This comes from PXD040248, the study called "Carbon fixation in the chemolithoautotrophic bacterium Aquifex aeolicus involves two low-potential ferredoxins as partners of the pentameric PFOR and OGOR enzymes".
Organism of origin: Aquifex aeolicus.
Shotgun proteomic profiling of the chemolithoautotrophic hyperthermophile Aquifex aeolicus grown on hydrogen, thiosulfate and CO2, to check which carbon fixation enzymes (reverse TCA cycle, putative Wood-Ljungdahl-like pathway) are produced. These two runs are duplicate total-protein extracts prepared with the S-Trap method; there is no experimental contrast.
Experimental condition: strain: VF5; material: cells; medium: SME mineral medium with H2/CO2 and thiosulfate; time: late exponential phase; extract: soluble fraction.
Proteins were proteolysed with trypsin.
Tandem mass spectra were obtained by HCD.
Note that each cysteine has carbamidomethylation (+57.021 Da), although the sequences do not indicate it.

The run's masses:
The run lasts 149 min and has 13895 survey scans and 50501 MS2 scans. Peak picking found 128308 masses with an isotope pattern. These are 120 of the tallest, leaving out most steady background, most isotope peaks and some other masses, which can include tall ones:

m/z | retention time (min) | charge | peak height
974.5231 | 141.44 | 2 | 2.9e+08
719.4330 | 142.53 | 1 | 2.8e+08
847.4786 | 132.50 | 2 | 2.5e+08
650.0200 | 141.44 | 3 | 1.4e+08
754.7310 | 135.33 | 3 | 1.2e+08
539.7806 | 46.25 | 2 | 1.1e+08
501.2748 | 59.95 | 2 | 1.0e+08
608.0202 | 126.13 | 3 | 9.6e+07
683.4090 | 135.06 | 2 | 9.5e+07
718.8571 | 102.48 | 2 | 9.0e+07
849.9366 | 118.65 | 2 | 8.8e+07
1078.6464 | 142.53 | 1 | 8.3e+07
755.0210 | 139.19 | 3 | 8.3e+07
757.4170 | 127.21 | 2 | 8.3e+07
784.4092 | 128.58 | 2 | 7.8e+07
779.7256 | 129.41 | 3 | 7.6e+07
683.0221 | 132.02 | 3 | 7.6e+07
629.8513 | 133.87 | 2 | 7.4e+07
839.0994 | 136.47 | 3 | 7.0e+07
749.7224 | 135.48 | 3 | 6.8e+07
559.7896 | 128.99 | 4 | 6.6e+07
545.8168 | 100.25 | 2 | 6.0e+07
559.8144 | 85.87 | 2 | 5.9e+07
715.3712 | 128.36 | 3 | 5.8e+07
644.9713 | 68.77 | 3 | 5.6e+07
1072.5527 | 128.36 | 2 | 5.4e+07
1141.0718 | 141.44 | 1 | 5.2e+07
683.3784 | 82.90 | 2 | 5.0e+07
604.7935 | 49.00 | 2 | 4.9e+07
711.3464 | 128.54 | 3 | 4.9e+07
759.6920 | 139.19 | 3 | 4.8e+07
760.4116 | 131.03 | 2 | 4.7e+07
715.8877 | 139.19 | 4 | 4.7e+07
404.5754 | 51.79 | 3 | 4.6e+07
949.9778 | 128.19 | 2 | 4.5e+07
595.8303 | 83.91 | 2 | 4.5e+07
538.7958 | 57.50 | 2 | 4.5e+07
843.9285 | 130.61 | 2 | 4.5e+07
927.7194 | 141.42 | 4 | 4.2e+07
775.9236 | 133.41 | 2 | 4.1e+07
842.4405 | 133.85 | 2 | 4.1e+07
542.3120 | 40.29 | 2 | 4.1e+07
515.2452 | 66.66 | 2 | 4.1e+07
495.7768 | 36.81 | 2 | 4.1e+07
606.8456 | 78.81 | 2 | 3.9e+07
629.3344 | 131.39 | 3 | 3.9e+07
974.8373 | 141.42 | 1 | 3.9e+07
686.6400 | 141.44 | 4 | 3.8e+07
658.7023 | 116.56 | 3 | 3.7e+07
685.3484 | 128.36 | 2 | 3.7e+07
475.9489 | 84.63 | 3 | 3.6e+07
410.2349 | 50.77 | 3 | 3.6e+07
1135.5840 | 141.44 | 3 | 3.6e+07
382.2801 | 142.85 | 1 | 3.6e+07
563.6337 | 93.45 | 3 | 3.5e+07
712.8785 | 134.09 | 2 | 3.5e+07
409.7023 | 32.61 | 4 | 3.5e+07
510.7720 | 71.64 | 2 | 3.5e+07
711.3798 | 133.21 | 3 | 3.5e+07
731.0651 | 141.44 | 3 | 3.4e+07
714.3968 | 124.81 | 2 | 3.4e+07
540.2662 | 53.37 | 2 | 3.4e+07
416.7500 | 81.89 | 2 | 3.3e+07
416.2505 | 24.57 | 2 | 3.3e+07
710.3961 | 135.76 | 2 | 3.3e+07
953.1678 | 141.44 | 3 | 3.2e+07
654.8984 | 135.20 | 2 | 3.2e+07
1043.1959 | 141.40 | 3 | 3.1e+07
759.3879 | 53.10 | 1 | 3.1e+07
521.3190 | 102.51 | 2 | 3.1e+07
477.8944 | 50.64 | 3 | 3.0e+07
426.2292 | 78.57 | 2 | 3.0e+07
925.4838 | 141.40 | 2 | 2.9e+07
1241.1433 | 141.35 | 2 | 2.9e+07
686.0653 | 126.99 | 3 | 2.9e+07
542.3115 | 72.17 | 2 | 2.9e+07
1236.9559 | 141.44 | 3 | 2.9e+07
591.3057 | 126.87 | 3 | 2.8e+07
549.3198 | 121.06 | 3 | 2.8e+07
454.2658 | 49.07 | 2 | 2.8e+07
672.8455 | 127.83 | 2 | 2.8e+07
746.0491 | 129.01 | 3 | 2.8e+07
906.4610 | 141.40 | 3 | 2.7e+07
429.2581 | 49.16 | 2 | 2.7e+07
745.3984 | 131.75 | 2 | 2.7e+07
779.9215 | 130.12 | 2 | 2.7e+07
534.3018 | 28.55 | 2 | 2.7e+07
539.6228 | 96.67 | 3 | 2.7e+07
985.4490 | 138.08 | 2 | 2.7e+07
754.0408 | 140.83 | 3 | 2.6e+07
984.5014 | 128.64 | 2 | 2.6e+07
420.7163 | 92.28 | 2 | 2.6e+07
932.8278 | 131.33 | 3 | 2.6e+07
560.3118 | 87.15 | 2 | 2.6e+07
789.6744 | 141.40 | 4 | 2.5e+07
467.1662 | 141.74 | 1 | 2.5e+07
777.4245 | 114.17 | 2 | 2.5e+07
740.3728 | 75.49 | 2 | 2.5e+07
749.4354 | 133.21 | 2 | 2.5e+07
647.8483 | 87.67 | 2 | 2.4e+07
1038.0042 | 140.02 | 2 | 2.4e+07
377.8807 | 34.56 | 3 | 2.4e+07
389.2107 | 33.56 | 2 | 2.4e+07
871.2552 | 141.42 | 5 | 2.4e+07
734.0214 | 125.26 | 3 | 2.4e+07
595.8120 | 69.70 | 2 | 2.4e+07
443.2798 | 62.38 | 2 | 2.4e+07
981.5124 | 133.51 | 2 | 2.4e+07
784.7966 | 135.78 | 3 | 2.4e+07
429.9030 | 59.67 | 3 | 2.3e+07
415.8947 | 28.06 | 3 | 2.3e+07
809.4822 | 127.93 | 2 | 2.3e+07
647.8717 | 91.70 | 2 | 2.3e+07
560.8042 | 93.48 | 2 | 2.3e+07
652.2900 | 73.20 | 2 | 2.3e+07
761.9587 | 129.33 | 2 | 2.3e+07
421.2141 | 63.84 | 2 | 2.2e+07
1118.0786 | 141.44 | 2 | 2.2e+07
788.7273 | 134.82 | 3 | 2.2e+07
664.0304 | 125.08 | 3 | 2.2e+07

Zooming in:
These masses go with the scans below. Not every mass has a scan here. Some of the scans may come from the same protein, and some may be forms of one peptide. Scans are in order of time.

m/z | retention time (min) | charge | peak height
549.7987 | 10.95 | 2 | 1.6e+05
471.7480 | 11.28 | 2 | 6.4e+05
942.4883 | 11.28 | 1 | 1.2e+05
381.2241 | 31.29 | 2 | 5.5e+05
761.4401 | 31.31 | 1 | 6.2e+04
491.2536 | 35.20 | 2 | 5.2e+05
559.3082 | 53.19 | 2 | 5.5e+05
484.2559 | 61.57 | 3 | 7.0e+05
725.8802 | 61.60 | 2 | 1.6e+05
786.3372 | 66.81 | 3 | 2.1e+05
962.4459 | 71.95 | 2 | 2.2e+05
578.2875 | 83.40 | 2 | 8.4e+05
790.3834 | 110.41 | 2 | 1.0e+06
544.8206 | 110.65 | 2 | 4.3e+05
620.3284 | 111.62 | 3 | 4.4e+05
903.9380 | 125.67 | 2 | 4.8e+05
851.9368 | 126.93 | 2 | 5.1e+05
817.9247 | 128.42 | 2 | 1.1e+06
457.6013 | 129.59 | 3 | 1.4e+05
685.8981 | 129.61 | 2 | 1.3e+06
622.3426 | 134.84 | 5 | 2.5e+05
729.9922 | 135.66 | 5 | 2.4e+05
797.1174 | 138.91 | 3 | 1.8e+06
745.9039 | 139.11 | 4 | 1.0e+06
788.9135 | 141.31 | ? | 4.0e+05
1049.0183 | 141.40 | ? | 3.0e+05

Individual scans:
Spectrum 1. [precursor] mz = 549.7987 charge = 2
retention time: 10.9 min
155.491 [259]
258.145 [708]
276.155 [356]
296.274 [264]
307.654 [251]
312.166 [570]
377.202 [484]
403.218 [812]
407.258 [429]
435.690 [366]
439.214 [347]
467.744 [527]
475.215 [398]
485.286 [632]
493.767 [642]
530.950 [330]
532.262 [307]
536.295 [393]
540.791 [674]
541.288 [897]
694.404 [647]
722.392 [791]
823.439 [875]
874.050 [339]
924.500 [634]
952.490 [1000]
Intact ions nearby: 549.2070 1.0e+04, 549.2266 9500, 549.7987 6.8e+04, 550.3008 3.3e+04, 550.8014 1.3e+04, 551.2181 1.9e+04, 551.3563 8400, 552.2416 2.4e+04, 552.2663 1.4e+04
Top hit: RIHESVTEK, 99%
Protein: Arginine biosynthesis bifunctional protein ArgJ (argJ, O67100)
Peaks accounted for: 952.490 b8, 541.288 p-NH3²⁺, 823.439 b7, 403.218 b7-H2O²⁺, 722.392 b6, 258.145 y2-H2O, 540.791 p-H2O²⁺, 312.166 b5²⁺, 467.744 b8-H2O²⁺, 377.202 y3, 536.295 b4, 276.155 y2

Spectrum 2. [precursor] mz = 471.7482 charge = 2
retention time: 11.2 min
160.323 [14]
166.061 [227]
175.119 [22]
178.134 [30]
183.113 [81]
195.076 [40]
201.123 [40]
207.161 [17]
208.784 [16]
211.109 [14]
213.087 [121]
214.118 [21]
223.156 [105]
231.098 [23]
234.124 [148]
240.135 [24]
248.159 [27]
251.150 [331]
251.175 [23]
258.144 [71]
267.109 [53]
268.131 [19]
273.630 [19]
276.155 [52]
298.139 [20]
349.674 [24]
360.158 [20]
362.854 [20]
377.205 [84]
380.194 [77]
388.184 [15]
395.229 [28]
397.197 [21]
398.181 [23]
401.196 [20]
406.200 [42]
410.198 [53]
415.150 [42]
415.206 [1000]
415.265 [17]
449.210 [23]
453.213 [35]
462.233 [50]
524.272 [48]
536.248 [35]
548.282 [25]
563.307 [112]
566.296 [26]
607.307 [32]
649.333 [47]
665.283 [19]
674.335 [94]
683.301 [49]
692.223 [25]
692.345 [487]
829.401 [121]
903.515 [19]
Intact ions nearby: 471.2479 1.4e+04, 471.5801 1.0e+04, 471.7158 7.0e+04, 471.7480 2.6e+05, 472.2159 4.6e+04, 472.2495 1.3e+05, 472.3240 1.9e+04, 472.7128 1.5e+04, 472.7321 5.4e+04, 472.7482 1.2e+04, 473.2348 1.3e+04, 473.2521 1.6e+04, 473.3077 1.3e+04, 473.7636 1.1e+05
Compared with scan 1, the neutral mass is about 156.10 Da lighter. Recurring here: that scan's y2 and y3. Moved by the same mass: that scan's b4 to 380.194 (b3 here), b6 to 566.296 (b5 here).
Top hit: IHESVTEK, 99%
Protein: Arginine biosynthesis bifunctional protein ArgJ (argJ, O67100)
Peaks accounted for: 415.206 y7²⁺, 692.345 y6, 251.150 b2, 213.087 int TE-H2O, 829.401 y7, 563.307 y5, 223.156 a2, 674.335 y6-H2O, 377.205 y3, 183.113 int VT-H2O, 380.194 b3, 258.144 y2-H2O, 267.109 int HE, 276.155 y2, 649.333 b6-H2O, 406.200 y7-H2O²⁺, 201.123 int VT, 566.296 b5, 548.282 b5-H2O, 231.098 int TE, 449.210 b4-H2O

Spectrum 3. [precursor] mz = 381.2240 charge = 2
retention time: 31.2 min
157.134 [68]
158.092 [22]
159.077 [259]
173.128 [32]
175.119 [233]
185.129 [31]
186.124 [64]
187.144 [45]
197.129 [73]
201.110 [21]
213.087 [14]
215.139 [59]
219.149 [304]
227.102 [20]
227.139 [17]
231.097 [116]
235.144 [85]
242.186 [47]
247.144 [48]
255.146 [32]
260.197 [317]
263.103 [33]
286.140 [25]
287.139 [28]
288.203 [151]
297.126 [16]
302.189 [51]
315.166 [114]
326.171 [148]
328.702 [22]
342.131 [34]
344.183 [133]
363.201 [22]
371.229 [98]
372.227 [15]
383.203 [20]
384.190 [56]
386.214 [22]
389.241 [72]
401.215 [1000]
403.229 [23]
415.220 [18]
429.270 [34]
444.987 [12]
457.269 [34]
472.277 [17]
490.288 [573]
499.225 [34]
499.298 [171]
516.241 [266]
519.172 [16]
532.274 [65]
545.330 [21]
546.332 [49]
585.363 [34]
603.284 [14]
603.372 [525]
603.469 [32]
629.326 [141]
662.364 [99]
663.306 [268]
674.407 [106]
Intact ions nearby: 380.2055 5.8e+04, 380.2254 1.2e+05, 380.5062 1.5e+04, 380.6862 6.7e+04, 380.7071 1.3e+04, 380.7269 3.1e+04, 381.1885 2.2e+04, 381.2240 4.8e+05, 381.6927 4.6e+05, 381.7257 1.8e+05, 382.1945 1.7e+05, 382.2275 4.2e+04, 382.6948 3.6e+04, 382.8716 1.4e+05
Top hit: SAITEIK, 99%
Protein: Arginine biosynthesis bifunctional protein ArgJ (argJ, O67100)
Peaks accounted for: 490.288 y4, 603.372 y5, 260.197 y2, 159.077 b2, 326.171 int ITE-H2O, 344.183 int ITE, 674.407 y6, 371.229 y3-H2O, 389.241 y3, 302.189 y5²⁺, 242.186 y2-H2O, 585.363 y5-H2O, 457.269 int ITEI, 328.702 y6-H2O²⁺, 415.220 int AITE, 472.277 y4-H2O

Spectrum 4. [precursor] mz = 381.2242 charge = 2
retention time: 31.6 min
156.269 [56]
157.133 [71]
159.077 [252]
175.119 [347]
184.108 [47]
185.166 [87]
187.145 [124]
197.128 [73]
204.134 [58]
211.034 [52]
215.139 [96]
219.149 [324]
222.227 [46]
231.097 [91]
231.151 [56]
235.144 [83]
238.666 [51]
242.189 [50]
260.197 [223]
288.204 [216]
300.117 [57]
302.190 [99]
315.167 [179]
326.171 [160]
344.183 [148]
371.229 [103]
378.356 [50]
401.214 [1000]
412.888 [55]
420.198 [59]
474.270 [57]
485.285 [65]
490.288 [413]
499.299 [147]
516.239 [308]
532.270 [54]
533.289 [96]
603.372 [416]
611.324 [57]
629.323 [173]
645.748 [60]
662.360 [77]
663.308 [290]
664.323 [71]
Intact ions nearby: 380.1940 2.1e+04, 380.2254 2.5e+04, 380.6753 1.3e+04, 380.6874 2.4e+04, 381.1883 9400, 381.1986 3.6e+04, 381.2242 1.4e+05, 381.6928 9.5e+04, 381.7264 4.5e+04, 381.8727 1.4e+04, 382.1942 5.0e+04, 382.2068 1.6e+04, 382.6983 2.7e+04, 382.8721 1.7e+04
The same precursor as scan 3 and at about the same time. The peaks in common include scan 3's b2, y2, y4, y5 and y5²⁺.
Top hit: SAITEIK, 80%; none of these, 20%
Protein: Arginine biosynthesis bifunctional protein ArgJ (argJ, O67100), if the peptide is right
Peaks accounted for: 603.372 y5, 490.288 y4, 159.077 b2, 260.197 y2, 326.171 int ITE-H2O, 344.183 int ITE, 371.229 y3-H2O, 302.190 y5²⁺, 242.189 y2-H2O

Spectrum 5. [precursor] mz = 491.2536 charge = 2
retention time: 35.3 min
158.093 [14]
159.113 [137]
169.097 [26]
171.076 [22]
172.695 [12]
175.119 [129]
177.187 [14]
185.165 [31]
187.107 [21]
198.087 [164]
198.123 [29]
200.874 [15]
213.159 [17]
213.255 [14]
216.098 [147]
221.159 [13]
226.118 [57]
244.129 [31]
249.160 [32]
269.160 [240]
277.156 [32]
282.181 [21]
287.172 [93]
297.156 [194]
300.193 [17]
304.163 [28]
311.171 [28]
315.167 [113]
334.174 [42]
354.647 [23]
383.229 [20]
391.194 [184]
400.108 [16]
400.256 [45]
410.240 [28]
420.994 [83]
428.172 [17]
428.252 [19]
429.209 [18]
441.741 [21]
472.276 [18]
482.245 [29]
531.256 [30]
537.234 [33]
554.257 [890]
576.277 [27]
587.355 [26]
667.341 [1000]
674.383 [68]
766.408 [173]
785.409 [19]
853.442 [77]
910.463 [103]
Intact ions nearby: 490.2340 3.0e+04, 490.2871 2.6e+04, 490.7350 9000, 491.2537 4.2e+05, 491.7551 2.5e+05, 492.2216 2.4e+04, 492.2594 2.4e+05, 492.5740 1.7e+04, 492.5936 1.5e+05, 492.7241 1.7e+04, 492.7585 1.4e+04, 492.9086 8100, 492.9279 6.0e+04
Top hit: AGSVIYSER, 99%
Protein: Arginine biosynthesis bifunctional protein ArgJ (argJ, O67100)
Peaks accounted for: 667.341 y5, 554.257 y4, 297.156 b4-H2O, 391.194 y3, 766.408 y6, 198.087 b3-H2O, 216.098 b3, 159.113 int SV-CO, 175.119 y1, 315.167 b4, 910.463 y8, 287.172 a4, 853.442 y7, 226.118 int GSV-H2O, 400.256 a5, 334.174 y5²⁺, 537.234 y4-NH3, 249.160 int IY-CO, 277.156 int IY, 244.129 int GSV, 185.165 int VI-CO, 482.245 p-H2O²⁺, 410.240 b5-H2O, 304.163 y2, 169.097 int SV-H2O, 282.181 int SVI-H2O, 187.107 int SV, 428.252 b5, 213.159 int VI, 300.193 int SVI, 158.093 y1-NH3

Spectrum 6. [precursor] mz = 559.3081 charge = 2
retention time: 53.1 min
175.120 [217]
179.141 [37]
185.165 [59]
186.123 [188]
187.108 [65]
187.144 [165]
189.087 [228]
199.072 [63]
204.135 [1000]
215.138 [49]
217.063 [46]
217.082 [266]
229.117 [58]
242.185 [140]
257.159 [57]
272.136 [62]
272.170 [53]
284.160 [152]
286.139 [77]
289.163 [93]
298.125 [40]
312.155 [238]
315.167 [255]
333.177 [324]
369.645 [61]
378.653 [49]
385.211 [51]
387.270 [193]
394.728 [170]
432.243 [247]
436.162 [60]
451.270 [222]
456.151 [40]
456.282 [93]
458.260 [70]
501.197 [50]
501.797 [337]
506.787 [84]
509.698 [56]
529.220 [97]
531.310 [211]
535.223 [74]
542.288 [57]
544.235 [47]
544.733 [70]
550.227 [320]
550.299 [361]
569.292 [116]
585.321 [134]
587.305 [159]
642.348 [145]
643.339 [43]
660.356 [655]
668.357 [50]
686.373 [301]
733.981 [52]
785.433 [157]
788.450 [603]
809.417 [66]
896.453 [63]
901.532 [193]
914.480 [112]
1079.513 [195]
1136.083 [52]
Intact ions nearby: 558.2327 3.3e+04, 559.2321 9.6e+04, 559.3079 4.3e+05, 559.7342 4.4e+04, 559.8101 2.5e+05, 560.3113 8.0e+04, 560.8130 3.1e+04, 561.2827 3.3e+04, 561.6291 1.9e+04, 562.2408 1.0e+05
Top hit: DTLKEVVEGK, 99%
Protein: 2-C-methyl-D-erythritol 4-phosphate cytidylyltransferase (ispD, O67343)
Peaks accounted for: 204.135 y2, 660.356 y6, 788.450 y7, 550.299 p-H2O²⁺, 501.797 y9²⁺, 333.177 y3, 686.373 b6, 217.082 b2, 315.167 y3-H2O, 432.243 y4, 312.155 b3-H2O, 189.087 a2, 451.270 y8²⁺, 531.310 y5, 901.532 y8, 186.123 y2-H2O, 394.728 y7²⁺, 187.144 int TL-CO, 587.305 b5, 785.433 b7, 642.348 y6-H2O, 242.185 int LK, 569.292 b5-H2O, 914.480 b8, 456.282 int KEVV, 286.139 int VEG, 458.260 b4, 187.108 y2-NH3, 199.072 b2-H2O, 229.117 int EV, 257.159 y5-H2O²⁺, 668.357 b6-H2O, 215.138 int TL, 643.339 y6-NH3

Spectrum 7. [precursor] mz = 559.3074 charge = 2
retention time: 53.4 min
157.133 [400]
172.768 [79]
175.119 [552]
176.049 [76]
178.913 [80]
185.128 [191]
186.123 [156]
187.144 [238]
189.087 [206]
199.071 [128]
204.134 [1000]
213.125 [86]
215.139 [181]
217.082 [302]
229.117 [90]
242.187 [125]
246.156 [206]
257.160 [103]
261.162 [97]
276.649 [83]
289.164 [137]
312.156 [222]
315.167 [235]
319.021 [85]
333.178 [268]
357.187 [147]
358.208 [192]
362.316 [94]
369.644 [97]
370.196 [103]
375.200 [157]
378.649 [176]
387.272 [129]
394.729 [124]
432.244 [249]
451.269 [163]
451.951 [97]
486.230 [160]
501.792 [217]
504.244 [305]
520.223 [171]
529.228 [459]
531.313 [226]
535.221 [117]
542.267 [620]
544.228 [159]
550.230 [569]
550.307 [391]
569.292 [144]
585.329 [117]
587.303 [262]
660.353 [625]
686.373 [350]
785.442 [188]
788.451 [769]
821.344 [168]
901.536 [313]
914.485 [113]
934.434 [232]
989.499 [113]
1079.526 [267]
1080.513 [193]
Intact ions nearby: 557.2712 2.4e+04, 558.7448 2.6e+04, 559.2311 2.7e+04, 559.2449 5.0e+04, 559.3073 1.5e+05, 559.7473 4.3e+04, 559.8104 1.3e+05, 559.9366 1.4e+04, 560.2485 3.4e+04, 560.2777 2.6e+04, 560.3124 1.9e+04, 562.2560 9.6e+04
The same precursor as scan 6 and at about the same time. The peaks in common include scan 6's y4, y5, y6, y7, y7²⁺, y8, y8²⁺ and y9²⁺.
Top hit: DTLKEVVEGK, 99%
Protein: 2-C-methyl-D-erythritol 4-phosphate cytidylyltransferase (ispD, O67343)
Peaks accounted for: 204.134 y2, 788.451 y7, 660.353 y6, 550.307 p-H2O²⁺, 686.373 b6, 901.536 y8, 217.082 b2, 333.178 y3, 587.303 b5, 432.244 y4, 187.144 int TL-CO, 315.167 y3-H2O, 531.313 y5, 312.156 b3-H2O, 501.792 y9²⁺, 189.087 a2, 785.442 b7, 215.139 int TL, 451.269 y8²⁺, 186.123 y2-H2O, 569.292 b5-H2O, 199.071 b2-H2O, 242.187 int LK, 394.729 y7²⁺, 914.485 b8, 229.117 int EV

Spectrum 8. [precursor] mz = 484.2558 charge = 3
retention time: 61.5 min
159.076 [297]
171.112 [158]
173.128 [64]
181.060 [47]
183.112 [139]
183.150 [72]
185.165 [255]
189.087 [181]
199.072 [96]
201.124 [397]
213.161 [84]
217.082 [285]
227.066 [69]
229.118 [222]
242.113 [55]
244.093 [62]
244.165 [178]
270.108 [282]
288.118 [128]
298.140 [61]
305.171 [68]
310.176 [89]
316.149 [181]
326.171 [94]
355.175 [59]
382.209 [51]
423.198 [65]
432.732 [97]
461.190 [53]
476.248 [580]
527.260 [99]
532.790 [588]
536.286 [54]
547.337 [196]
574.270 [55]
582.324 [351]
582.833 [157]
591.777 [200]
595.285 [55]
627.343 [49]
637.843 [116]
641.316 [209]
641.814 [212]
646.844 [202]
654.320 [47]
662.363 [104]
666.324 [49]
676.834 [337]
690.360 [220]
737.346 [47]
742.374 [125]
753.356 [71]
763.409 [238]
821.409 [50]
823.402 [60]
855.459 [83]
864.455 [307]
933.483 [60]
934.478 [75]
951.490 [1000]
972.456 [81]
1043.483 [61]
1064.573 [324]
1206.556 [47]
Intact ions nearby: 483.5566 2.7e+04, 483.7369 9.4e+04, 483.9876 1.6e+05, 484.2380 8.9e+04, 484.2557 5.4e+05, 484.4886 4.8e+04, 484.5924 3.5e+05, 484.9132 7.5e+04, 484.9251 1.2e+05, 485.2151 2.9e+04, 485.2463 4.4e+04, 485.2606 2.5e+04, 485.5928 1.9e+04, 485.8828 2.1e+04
Top hit: ASEVISTTDRFPK, 99%
Protein: Arginine biosynthesis bifunctional protein ArgJ (argJ, O67100)
Peaks accounted for: 951.490 y8, 532.790 y9²⁺, 476.248 y8²⁺, 201.124 int IS, 582.324 y10²⁺, 1064.573 y9, 864.455 y7, 159.076 b2, 217.082 int SE, 270.108 b3-H2O, 185.165 int VI-CO, 763.409 y6, 229.118 int EV, 690.360 y12²⁺, 646.844 y11²⁺, 547.337 y4, 316.149 int SEV, 189.087 int ST, 244.165 y2, 183.112 int IS-H2O, 288.118 b3, 637.843 y11-H2O²⁺, 662.363 y5, 432.732 y7²⁺, 199.072 int SE-H2O, 213.161 int VI, 173.128 int IS-CO, 298.140 int SEV-H2O, 933.483 y8-H2O, 382.209 y6²⁺

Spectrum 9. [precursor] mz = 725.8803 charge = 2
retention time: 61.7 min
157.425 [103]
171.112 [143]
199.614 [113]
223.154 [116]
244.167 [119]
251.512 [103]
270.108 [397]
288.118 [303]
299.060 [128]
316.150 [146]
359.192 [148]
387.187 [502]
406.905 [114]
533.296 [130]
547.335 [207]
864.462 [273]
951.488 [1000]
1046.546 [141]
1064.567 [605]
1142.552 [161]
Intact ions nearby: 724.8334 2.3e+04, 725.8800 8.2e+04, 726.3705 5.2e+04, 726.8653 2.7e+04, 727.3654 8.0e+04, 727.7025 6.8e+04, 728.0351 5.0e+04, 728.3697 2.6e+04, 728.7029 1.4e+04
Same neutral mass as scan 8, in a different charge state and at about the same time. Shared peaks include scan 8's b3, y2, y4, y7, y8 and y9.
Top hit: ASEVISTTDRFPK, 99%
Protein: Arginine biosynthesis bifunctional protein ArgJ (argJ, O67100)
Peaks accounted for: 951.488 y8, 1064.567 y9, 387.187 b4, 270.108 b3-H2O, 288.118 b3, 864.462 y7, 547.335 y4, 359.192 a4, 316.150 int SEV, 1046.546 y9-H2O, 244.167 y2

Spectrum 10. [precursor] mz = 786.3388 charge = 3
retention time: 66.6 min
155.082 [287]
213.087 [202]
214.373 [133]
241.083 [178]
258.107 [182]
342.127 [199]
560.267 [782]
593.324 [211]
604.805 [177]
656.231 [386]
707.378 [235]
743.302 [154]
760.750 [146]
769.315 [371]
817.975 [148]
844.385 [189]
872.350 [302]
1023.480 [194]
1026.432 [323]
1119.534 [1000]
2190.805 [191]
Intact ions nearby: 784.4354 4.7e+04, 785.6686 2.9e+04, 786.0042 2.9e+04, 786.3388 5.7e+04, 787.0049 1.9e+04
Top hit: unassigned

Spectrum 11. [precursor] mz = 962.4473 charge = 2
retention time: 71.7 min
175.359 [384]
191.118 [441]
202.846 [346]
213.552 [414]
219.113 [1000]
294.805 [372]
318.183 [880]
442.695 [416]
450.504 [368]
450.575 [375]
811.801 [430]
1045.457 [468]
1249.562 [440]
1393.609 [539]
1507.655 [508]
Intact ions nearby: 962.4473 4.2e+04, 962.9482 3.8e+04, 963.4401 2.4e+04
Top hit: AFVVNSGNANCGTGEEGIK, 90%
Protein: Arginine biosynthesis bifunctional protein ArgJ (argJ, O67100)
Peaks accounted for: 219.113 b2, 318.183 b3, 1393.609 y14, 1507.655 y15, 191.118 a2, 1249.562 y12

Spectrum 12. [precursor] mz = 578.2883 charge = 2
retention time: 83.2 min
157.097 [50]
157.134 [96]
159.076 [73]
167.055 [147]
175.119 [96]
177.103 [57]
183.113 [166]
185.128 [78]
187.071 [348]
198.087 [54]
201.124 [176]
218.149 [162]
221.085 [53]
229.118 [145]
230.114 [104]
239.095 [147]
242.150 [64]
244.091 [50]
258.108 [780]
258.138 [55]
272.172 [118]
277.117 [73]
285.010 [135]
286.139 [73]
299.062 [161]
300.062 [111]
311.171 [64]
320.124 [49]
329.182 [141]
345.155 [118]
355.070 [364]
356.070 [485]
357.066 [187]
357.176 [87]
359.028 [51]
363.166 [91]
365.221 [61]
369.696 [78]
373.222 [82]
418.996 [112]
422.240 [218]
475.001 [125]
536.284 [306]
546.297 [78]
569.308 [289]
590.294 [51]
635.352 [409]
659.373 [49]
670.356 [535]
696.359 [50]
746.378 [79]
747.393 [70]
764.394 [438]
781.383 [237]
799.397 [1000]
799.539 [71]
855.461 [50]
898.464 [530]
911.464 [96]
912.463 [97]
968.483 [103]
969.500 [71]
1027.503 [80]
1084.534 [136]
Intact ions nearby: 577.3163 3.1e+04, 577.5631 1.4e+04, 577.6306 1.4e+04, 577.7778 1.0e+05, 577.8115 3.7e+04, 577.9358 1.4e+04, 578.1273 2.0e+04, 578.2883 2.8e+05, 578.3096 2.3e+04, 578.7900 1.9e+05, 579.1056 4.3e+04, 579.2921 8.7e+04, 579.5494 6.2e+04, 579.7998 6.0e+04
Top hit: AGEVETFGFAK, 99%
Protein: Arginine biosynthesis bifunctional protein ArgJ (argJ, O67100)
Peaks accounted for: 799.397 y7, 258.108 b3, 670.356 y6, 898.464 y8, 187.071 int GE, 569.308 y5, 781.383 y7-H2O, 422.240 y4, 201.124 y2-NH3, 218.149 y2, 229.118 int EV, 329.182 a4, 1084.534 y10, 230.114 a3, 357.176 b4, 1027.503 y9, 159.076 int GE-CO, 286.139 int GEV, 365.221 y3

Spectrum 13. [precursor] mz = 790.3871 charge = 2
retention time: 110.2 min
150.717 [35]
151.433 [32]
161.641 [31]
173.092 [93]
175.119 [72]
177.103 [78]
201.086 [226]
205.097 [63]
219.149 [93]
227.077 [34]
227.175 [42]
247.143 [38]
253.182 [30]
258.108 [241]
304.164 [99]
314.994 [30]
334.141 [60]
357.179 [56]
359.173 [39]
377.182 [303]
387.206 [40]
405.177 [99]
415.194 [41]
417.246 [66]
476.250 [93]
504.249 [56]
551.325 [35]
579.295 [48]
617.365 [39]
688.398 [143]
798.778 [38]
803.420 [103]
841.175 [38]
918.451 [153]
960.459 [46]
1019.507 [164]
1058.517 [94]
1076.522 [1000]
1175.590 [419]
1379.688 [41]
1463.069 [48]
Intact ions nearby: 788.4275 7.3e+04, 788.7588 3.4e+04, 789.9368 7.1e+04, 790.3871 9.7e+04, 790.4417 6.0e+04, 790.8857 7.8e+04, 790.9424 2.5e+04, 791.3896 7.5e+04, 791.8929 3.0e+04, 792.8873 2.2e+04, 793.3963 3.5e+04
Top hit: AEGFVGTDDASLLER, 99%
Protein: 2-C-methyl-D-erythritol 4-phosphate cytidylyltransferase (ispD, O67343)
Peaks accounted for: 1076.522 y10, 1175.590 y11, 377.182 a4, 258.108 b3, 201.086 b2, 1019.507 y9, 918.451 y8, 688.398 y6, 803.420 y7, 304.164 y2, 405.177 b4, 1058.517 y10-H2O, 476.250 a5, 173.092 a2, 219.149 int FV-CO, 177.103 int GF-CO, 175.119 y1, 417.246 y3, 205.097 int GF, 334.141 int EGF, 504.249 b5, 579.295 y11-H2O²⁺, 227.175 int LL, 1379.688 y13, 617.365 y5, 247.143 int FV

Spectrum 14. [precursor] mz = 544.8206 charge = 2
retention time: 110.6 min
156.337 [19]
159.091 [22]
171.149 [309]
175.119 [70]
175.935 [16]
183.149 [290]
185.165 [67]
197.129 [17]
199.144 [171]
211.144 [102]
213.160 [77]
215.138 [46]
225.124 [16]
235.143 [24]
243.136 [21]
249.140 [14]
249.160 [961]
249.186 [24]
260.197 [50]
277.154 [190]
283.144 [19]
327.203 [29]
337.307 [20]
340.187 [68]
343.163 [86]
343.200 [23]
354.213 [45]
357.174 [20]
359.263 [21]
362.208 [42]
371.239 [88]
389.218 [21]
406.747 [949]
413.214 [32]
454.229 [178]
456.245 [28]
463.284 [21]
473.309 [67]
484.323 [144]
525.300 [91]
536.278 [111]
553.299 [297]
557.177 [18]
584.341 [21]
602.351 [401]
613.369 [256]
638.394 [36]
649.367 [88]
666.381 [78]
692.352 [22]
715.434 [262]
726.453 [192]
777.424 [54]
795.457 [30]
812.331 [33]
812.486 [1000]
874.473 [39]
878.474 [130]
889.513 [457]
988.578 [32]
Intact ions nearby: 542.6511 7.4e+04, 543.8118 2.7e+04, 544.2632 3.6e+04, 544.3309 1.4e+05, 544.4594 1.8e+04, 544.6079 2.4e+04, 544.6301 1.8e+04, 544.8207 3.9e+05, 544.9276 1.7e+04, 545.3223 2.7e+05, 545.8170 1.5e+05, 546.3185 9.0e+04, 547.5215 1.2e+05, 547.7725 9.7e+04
Top hit: YLPIENVLK, 99%
Protein: Arginine biosynthesis bifunctional protein ArgJ (argJ, O67100)
Peaks accounted for: 812.486 y7, 249.160 a2, 406.747 y7²⁺, 602.351 y5, 553.299 int PIENV, 183.149 int LP-CO, 715.434 y6, 277.154 b2, 454.229 int PIEN, 211.144 int LP, 343.163 int ENV, 666.381 int PIENVL, 213.160 int VL, 340.187 int PIE, 185.165 int VL-CO, 473.309 y4, 260.197 y2, 215.138 int IE-CO, 795.457 y7-NH3, 327.203 int NVL, 456.245 int IENV, 584.341 y5-H2O, 359.263 y3, 243.136 int IE, 463.284 y8²⁺, 357.174 int IEN, 225.124 int IE-H2O
Probably co-isolated: VVYLELPVR, charge 2, m/z 544.33; its peaks: 175.119 y1, 199.144 b2, 362.208 b3, 371.239 y3, 484.323 y4, 613.369 y5, 726.453 y6, 889.513 y7, 988.578 y8

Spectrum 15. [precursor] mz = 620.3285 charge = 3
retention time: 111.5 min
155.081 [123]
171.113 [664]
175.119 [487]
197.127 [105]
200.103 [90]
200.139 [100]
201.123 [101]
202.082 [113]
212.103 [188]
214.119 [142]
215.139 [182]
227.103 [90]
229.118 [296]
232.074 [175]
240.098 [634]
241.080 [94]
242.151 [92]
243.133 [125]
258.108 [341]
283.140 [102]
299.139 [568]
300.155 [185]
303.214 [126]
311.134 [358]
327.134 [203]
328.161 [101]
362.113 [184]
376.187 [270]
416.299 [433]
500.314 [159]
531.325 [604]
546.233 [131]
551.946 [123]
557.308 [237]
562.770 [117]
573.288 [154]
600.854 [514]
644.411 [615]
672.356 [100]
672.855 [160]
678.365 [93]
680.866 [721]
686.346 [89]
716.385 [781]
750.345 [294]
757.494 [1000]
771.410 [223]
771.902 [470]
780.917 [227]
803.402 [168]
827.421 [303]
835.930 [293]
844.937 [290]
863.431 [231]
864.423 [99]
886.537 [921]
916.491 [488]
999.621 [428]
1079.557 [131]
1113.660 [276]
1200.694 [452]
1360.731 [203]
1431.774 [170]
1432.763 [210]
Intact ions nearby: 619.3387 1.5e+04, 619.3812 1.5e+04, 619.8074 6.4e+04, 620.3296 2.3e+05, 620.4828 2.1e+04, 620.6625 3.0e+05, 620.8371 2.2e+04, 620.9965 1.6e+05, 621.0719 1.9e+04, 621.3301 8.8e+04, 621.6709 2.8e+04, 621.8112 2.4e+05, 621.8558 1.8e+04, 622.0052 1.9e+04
Top hit: GIEQACSNLELLDLKR, 99%
Protein: Arginine biosynthesis bifunctional protein ArgJ (argJ, O67100)
Peaks accounted for: 757.494 y6, 886.537 y7, 716.385 y12²⁺, 680.866 y11²⁺, 171.113 b2, 240.098 int EQ-H2O, 644.411 y5, 531.325 y4, 600.854 y10²⁺, 175.119 y1, 771.902 y13-NH3²⁺, 1200.694 y10, 416.299 y3, 999.621 y8, 258.108 int EQ, 229.118 int LD, 835.930 y14-H2O²⁺, 844.937 y14²⁺, 1113.660 y9, 771.410 y13-H2O²⁺, 1360.731 y11, 300.155 b3, 362.113 int CSN, 215.139 int IE-CO, 232.074 int AC, 1431.774 y12, 672.855 y11-NH3²⁺ 13C, 500.314 y8²⁺, 303.214 y2, 243.133 int IE, 202.082 int SN, 201.123 int LD-CO, 200.139 y3-NH3²⁺, 672.356 y11-NH3²⁺, 200.103 int QA

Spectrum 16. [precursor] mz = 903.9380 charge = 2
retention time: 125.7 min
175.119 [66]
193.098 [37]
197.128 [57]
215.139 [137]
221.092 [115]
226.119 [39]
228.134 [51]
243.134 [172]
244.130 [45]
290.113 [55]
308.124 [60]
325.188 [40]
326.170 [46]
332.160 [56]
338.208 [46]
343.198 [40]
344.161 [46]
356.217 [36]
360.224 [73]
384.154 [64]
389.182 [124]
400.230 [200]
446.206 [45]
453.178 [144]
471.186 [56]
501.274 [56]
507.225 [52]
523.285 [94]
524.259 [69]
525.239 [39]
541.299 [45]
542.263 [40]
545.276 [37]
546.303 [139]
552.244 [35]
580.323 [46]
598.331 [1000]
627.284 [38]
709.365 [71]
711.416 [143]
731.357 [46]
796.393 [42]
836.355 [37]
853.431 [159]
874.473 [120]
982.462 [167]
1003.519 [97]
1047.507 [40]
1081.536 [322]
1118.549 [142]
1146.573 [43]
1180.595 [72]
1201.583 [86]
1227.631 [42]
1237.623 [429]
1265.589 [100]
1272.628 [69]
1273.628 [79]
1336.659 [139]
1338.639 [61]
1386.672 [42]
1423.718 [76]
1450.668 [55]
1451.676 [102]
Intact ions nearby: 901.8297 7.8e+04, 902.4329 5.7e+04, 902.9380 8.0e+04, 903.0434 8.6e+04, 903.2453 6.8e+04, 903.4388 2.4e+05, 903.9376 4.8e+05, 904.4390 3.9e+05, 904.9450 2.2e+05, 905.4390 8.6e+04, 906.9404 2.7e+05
Top hit: YGYSVGVVEGSYWNVK, 99%
Protein: 2-C-methyl-D-erythritol 4-phosphate cytidylyltransferase (ispD, O67343)
Peaks accounted for: 1237.623 y11, 1081.536 y9, 982.462 y8, 453.178 b4-H2O, 546.303 y4, 221.092 b2, 1423.718 y13, 360.224 y3, 1180.595 y10, 709.365 y5, 384.154 b3, 308.124 int GYS, 471.186 b4, 290.113 int GYS-H2O, 244.130 int SVG, 796.393 y6, 343.198 y3-NH3, 226.119 int SVG-H2O, 627.284 b6, 193.098 a2, 552.244 b5-H2O
Probably co-isolated: ELLNAM(+15.99)DEYIPTPQR, charge 2, m/z 903.44; its peaks: 175.119 y1, 243.134 b2, 356.217 b3, 400.230 y3, 501.274 y4, 541.299 b5, 598.331 y5, 711.416 y6, 874.473 y7, 1003.519 y8, 1118.549 y9, 1265.589 y10, 1450.668 y12

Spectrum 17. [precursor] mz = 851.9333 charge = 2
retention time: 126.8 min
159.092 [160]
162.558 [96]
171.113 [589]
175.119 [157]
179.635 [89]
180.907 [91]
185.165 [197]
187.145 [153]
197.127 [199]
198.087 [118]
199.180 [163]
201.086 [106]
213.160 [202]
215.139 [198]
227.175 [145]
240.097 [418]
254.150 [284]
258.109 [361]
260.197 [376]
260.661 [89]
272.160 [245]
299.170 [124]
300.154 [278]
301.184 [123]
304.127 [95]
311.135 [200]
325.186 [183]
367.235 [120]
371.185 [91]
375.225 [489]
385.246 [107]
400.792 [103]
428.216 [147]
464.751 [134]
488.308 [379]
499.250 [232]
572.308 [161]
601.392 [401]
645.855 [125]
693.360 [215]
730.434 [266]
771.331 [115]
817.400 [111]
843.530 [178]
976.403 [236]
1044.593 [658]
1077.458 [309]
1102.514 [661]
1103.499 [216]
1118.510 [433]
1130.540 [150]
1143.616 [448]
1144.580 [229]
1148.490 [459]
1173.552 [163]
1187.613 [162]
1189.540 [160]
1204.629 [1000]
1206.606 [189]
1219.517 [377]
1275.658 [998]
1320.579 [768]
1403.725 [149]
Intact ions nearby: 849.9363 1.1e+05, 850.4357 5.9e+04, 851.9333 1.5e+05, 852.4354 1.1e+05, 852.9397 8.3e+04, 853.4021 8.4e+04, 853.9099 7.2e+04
Against scan 15, the neutral mass is about 156.11 Da lighter. Recurring here: that scan's b2 and b3. Shifted by that mass: scan 15's y5 to 488.308 (y4 here), y6 to 601.392 (y5 here), y7 to 730.434 (y6 here), y10 to 1044.593 (y9 here), y11 to 1204.629 (y10 here).
Top hit: GIEQACSNLELLDLK, 90%
Protein: Arginine biosynthesis bifunctional protein ArgJ (argJ, O67100)
Peaks accounted for: 1204.629 y10, 1275.658 y11, 1044.593 y9, 171.113 b2, 375.225 y3, 240.097 int EQ-H2O, 601.392 y5, 488.308 y4, 260.197 y2, 258.109 int EQ, 300.154 b3, 730.434 y6, 272.160 a3, 499.250 b5, 693.360 y12-H2O²⁺, 199.180 int LL-CO, 1403.725 y12, 428.216 b4, 227.175 int LL

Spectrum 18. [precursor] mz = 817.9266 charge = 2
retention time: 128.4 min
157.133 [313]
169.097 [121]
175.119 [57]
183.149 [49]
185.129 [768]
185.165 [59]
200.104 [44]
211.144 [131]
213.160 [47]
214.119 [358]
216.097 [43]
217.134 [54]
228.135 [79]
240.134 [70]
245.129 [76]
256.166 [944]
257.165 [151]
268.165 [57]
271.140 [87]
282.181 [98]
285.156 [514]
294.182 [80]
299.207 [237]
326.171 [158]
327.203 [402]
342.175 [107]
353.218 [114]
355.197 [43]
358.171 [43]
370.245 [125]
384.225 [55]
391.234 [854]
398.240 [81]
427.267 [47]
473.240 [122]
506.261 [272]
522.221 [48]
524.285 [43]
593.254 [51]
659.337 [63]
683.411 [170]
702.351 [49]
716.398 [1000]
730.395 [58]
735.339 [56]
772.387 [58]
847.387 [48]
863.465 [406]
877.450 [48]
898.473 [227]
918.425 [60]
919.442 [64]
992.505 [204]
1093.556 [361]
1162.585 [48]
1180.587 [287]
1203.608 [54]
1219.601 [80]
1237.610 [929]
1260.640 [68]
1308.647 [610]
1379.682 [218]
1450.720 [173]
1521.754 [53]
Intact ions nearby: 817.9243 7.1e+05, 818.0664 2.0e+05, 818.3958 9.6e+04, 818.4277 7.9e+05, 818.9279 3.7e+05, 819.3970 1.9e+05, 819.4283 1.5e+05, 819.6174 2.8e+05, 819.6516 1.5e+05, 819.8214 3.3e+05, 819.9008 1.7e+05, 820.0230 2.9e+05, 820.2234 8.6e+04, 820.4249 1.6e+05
Top hit: IAAAAGSTEFPIDPFK, 99%
Protein: Arginine biosynthesis bifunctional protein ArgJ (argJ, O67100)
Peaks accounted for: 716.398 y6, 256.166 b3, 1237.610 y11, 391.234 y3, 185.129 b2, 1308.647 y12, 285.156 int AAAA, 863.465 y7, 327.203 b4, 1093.556 y9, 214.119 int AAA, 157.133 a2, 1180.587 y10, 506.261 y4, 299.207 a4, 1379.682 y13, 992.505 y8, 1450.720 y14, 326.171 int PID, 211.144 int PI, 370.245 a5, 473.240 int FPID, 271.140 int AAAG, 398.240 b5, 1219.601 y11-H2O, 294.182 y2, 245.129 int FP, 772.387 b9, 217.134 int FP-CO, 1521.754 y15, 183.149 int PI-CO, 1162.585 y10-H2O, 200.104 int AAG, 524.285 b7-H2O, 216.097 int AGS

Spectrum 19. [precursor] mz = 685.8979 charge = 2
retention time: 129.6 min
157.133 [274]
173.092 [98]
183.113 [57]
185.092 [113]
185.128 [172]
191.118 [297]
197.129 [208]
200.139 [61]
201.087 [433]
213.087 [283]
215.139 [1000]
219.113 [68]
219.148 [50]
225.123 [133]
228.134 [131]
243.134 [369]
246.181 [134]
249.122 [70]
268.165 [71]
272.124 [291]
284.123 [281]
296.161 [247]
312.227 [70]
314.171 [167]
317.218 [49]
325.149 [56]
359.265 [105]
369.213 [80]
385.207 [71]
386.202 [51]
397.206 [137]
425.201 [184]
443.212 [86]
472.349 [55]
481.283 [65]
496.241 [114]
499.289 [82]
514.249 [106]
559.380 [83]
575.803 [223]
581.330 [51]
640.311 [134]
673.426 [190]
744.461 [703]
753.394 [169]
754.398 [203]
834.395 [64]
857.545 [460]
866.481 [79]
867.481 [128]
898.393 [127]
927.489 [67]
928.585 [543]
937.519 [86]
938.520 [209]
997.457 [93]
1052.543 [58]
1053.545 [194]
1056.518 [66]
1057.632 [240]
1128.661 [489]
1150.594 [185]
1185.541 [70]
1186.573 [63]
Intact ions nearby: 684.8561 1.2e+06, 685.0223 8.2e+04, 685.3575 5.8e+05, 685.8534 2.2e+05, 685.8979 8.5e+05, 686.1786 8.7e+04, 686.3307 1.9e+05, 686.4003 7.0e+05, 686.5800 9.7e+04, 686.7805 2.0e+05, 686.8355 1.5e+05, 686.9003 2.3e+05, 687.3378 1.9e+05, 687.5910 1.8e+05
Top hit: EIAEAIANSLLVK, 99%
Protein: Arginine biosynthesis bifunctional protein ArgJ (argJ, O67100)
Peaks accounted for: 215.139 a2, 744.461 y7, 928.585 y9, 1128.661 y11, 857.545 y8, 201.087 int AE, 243.134 b2, 272.124 int AEA, 157.133 int IA-CO, 296.161 b3-H2O, 1057.632 y10, 673.426 y6, 425.201 b4-H2O, 185.128 int IA, 314.171 b3, 246.181 y2, 225.123 b2-H2O, 496.241 b5-H2O, 514.249 b5, 359.265 y3, 173.092 int AE-CO, 443.212 b4, 559.380 y5, 385.207 int IAEA, 472.349 y4, 386.202 int IANS
Probably co-isolated: AFPDALICYAVK, charge 2, m/z 684.35; its peaks: 219.113 b2, 317.218 y3, 640.311 y5, 753.394 y6, 866.481 y7, 937.519 y8, 1052.543 y9

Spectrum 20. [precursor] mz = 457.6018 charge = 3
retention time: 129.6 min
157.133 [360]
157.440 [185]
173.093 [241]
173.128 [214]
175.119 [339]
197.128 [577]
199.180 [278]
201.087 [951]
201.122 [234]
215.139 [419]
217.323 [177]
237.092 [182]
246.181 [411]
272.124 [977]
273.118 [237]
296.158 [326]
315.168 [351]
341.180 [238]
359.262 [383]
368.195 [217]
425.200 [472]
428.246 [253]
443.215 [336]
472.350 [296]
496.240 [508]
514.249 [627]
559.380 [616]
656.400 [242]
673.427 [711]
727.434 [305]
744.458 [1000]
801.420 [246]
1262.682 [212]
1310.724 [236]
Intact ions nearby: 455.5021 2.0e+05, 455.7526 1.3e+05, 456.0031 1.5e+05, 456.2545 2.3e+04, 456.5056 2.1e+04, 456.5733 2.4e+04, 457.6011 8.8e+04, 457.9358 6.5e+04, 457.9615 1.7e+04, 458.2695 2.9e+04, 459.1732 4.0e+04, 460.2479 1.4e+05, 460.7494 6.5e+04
The same neutral mass as scan 19, in a different charge state and at about the same time. Shared peaks include that scan's b4, b5, y2, y3, y4, y5, y6 and y7.
Top hit: EIAEAIANSLLVK, 99%
Protein: Arginine biosynthesis bifunctional protein ArgJ (argJ, O67100)
Peaks accounted for: 744.458 y7, 272.124 int AEA, 201.087 int AE, 673.427 y6, 514.249 b5, 559.380 y5, 496.240 b5-H2O, 425.200 b4-H2O, 215.139 a2, 246.181 y2, 359.262 y3, 315.168 int NSL, 443.215 b4, 296.158 b3-H2O, 727.434 y7-NH3, 472.350 y4, 656.400 y6-NH3, 173.093 int AE-CO, 273.118 int ANS, 201.122 int SL, 173.128 int SL-CO

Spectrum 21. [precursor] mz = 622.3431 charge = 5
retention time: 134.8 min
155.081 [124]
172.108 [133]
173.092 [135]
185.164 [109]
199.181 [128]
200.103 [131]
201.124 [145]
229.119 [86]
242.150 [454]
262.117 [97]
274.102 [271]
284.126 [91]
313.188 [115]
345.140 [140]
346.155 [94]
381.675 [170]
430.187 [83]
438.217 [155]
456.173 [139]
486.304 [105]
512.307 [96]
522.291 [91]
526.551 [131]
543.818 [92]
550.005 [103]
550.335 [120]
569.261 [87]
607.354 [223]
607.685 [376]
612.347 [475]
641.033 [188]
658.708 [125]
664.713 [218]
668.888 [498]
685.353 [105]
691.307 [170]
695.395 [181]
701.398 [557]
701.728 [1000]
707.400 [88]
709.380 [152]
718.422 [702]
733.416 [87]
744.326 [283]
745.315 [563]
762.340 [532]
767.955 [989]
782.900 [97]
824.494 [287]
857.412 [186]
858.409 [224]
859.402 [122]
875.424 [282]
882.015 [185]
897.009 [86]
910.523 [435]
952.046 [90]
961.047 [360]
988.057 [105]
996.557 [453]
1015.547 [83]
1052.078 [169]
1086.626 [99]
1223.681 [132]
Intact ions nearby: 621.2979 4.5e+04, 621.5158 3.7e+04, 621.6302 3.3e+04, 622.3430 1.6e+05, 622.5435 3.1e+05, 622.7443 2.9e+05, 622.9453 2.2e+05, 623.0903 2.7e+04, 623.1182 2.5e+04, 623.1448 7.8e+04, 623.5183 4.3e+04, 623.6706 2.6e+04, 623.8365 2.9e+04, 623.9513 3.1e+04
Top hit: QDSVFNALLQATGDIVVIHDSARPLATKK, 99%
Protein: 2-C-methyl-D-erythritol 4-phosphate cytidylyltransferase (ispD, O67343)
Peaks accounted for: 767.955 y14²⁺, 718.422 y13²⁺, 745.315 b7-NH3, 762.340 b7, 668.888 y12²⁺, 612.347 y11²⁺, 242.150 int LQ, 996.557 y19²⁺, 910.523 y17²⁺, 607.685 y17³⁺ 13C, 961.047 y18²⁺, 824.494 y15²⁺, 744.326 b7-H2O, 875.424 b8, 274.102 int TGD, 858.409 b8-NH3, 607.354 y17³⁺, 664.713 y19³⁺, 641.033 y18³⁺, 857.412 b8-H2O, 882.015 y16²⁺, 691.307 b6, 1052.078 y20-NH3²⁺, 201.124 int DI-CO, 345.140 int ATGD, 173.092 int AT, 172.108 int QA-CO, 1223.681 y11, 200.103 int QA, 155.081 int AT-H2O, 550.335 y15³⁺ 13C, 313.188 int LQA, 486.304 y9²⁺, 988.057 y19-NH3²⁺, 550.005 y15³⁺, 1086.626 y10, 262.117 int FN, 512.307 y14³⁺, 543.818 y10²⁺, 952.046 y18-H2O²⁺, 707.400 y20³⁺, 229.119 int DI, 430.187 b4

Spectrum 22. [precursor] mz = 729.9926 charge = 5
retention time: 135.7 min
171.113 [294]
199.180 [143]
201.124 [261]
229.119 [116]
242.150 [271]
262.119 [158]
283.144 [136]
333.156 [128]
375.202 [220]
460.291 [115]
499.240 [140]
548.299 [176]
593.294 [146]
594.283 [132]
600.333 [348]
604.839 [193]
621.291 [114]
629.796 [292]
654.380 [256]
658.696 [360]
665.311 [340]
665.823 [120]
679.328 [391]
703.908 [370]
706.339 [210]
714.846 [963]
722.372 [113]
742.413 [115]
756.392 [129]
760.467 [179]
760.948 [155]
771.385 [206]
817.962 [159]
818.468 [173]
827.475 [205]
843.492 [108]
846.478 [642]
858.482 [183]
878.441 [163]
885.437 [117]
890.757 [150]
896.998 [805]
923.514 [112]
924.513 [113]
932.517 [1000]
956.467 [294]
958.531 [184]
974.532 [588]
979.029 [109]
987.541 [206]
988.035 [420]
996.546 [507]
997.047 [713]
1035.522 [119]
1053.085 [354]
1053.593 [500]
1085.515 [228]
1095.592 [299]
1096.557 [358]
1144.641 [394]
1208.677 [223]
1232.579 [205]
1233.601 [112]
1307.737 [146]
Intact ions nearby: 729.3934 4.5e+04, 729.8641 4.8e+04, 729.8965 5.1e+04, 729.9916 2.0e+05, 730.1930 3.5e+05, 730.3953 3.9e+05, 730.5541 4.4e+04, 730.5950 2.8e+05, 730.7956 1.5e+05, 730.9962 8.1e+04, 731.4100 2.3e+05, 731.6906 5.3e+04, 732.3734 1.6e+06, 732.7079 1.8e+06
Top hit: VAGGPERQDSVFNALLQATGDIVVIHDSARPLATK, 99%
Protein: 2-C-methyl-D-erythritol 4-phosphate cytidylyltransferase (ispD, O67343)
Peaks accounted for: 932.517 y18²⁺, 714.846 b14²⁺, 896.998 y17²⁺, 997.047 y19²⁺ 13C, 846.478 y16²⁺, 996.546 y19²⁺, 1053.593 y20²⁺ 13C, 988.035 y19-NH3²⁺, 679.328 b13²⁺, 703.908 y13²⁺, 1053.085 y20²⁺, 1095.592 y10, 171.113 b2, 242.150 int LQ, 201.124 int DI-CO, 654.380 y12²⁺, 1208.677 y11, 706.339 b14-NH3²⁺, 987.541 y19-H2O²⁺, 771.385 b15²⁺, 604.839 y11²⁺, 958.531 y9, 548.299 y10²⁺, 818.468 y15²⁺ 13C, 817.962 y15²⁺, 262.119 int FN, 1307.737 y12, 499.240 b10²⁺, 333.156 int FNA, 229.119 int DI, 923.514 y18-H2O²⁺, 843.492 y8

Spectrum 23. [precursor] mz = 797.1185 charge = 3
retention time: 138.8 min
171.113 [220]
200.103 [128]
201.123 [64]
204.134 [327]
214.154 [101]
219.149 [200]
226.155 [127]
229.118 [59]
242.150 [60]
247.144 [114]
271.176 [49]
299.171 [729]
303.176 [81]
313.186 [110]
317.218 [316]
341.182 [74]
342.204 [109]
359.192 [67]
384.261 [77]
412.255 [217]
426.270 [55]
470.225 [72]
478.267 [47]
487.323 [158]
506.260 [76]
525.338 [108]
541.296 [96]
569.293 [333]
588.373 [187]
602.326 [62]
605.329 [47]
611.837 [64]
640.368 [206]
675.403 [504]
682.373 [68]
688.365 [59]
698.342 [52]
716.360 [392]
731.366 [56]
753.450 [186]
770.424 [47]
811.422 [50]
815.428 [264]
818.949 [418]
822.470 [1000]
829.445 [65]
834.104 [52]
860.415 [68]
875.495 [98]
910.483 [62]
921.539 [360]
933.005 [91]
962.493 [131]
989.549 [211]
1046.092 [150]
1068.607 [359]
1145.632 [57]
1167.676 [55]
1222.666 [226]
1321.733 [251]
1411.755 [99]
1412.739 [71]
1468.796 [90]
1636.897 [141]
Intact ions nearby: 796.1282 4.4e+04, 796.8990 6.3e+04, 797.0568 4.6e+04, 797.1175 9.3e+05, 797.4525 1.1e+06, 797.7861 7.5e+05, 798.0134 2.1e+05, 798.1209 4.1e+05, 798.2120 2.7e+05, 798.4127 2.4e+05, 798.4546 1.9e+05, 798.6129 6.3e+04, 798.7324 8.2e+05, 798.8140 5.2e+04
Top hit: VAQILDIPKDEVFVFSTGIIGK, 99%
Protein: Arginine biosynthesis bifunctional protein ArgJ (argJ, O67100)
Peaks accounted for: 822.470 y8, 299.171 b3, 675.403 y7, 818.949 y15²⁺, 716.360 int PKDEVF, 921.539 y9, 1068.607 y10, 569.293 int PKDEV, 204.134 y2, 317.218 y3, 1321.733 b12, 1222.666 b11, 171.113 b2, 412.255 b4, 989.549 y18²⁺, 640.368 b6, 219.149 int VF-CO, 588.373 y6, 753.450 b7, 487.323 y5, 1046.092 y19²⁺, 1636.897 y15, 200.103 int AQ, 226.155 int PK, 247.144 int VF, 313.186 int AQI, 342.204 int ILD, 525.338 b5, 214.154 int QI-CO, 1411.755 y13, 875.495 y16²⁺, 933.005 y17²⁺, 1468.796 b13, 384.261 a4, 341.182 int PKD, 470.225 int PKDE, 359.192 int STGI, 201.123 int LD-CO, 611.837 b11²⁺, 242.150 int QI, 229.118 int LD, 1145.632 y21²⁺, 426.270 int AQIL, 1167.676 y11, 271.176 a3, 770.424 y14²⁺

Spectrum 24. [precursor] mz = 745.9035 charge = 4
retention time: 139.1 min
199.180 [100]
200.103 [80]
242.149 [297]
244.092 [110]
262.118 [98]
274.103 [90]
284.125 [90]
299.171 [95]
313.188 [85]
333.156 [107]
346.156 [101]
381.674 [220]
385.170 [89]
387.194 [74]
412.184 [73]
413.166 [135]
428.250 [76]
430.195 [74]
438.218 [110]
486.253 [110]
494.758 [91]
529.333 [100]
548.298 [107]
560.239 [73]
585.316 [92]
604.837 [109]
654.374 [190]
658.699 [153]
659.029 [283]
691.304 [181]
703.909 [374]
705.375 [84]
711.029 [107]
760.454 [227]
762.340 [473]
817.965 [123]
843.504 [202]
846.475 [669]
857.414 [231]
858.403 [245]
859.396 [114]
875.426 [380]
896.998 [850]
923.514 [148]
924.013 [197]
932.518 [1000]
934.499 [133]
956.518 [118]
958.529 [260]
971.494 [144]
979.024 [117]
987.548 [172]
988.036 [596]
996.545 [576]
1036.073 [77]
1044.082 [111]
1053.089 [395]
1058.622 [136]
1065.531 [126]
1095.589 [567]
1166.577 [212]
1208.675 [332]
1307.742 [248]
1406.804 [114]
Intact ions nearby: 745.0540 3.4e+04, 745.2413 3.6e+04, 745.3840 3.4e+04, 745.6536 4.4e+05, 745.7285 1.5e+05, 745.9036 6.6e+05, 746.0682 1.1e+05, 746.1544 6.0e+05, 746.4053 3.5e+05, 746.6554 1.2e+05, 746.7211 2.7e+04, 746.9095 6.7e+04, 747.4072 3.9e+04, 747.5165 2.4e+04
Top hit: QDSVFNALLQATGDIVVIHDSARPLATK picked at isotope +1, 99%
Protein: 2-C-methyl-D-erythritol 4-phosphate cytidylyltransferase (ispD, O67343)
Peaks accounted for: 932.518 y18²⁺, 896.998 y17²⁺, 846.475 y16²⁺, 988.036 y19-NH3²⁺, 996.545 y19²⁺, 1095.589 y10, 762.340 b7, 1053.089 y20²⁺, 875.426 b8, 703.909 y13²⁺, 1208.675 y11, 242.149 int LQ, 958.529 y9, 1307.742 y12, 858.403 b8-NH3, 857.414 b8-H2O, 760.454 y14²⁺, 843.504 y8, 924.013 y18-H2O²⁺ 13C, 654.374 y12²⁺, 691.304 b6, 987.548 y19-H2O²⁺, 923.514 y18-H2O²⁺, 413.166 b4-NH3, 817.965 y15²⁺, 1406.804 y13, 1044.082 y20-H2O²⁺, 244.092 b2, 604.837 y11²⁺, 548.298 y10²⁺, 333.156 int FNA, 529.333 y5, 262.118 int FN, 299.171 int NAL, 274.103 int TGD, 313.188 int LQA, 200.103 int QA, 430.195 b4, 412.184 b4-H2O, 560.239 b5-NH3

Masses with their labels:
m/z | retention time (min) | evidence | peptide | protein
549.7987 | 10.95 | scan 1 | RIHESVTEK | argJ
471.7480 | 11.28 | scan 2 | IHESVTEK | argJ
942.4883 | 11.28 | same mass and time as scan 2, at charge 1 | IHESVTEK | argJ
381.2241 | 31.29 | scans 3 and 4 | SAITEIK | argJ
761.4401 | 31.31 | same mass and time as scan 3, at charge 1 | SAITEIK | argJ
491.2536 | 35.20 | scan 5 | AGSVIYSER | argJ
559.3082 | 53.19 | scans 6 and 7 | DTLKEVVEGK | ispD
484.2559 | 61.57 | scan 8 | ASEVISTTDRFPK | argJ
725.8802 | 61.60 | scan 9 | ASEVISTTDRFPK | argJ
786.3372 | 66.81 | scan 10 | no label | -
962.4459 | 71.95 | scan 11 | AFVVNSGNANCGTGEEGIK | argJ
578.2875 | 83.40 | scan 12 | AGEVETFGFAK | argJ
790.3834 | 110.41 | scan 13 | AEGFVGTDDASLLER | ispD
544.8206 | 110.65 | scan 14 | YLPIENVLK | argJ
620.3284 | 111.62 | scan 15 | GIEQACSNLELLDLKR | argJ
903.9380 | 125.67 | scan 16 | YGYSVGVVEGSYWNVK | ispD
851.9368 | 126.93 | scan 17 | GIEQACSNLELLDLK | argJ
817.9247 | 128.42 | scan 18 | IAAAAGSTEFPIDPFK | argJ
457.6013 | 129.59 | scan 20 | EIAEAIANSLLVK | argJ
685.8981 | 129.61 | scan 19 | EIAEAIANSLLVK | argJ
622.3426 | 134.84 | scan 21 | QDSVFNALLQATGDIVVIHDSARPLATKK | ispD
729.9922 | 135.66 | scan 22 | VAGGPERQDSVFNALLQATGDIVVIHDSARPLATK | ispD
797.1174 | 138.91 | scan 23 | VAQILDIPKDEVFVFSTGIIGK | argJ
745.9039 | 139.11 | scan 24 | QDSVFNALLQATGDIVVIHDSARPLATK picked at isotope +1 | ispD
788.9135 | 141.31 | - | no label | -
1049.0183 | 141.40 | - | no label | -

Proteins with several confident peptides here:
- Scans 1, 2, 3, 5, 8, 9, 11, 12, 14, 15, 17, 18, 19, 20 and 23: 13 peptides of Arginine biosynthesis bifunctional protein ArgJ (argJ, O67100). These scans cover residues 43-51, 61-79, 88-147, 153-163, 192-200, 264-270, 273-285 and 298-313 of its 379 residues. Scan 4 may belong here too.
- Scans 6, 7, 13, 16, 21, 22 and 24: 6 peptides of 2-C-methyl-D-erythritol 4-phosphate cytidylyltransferase (ispD, O67343). These scans cover residues 65-100, 122-131 and 164-194 of its 213 residues.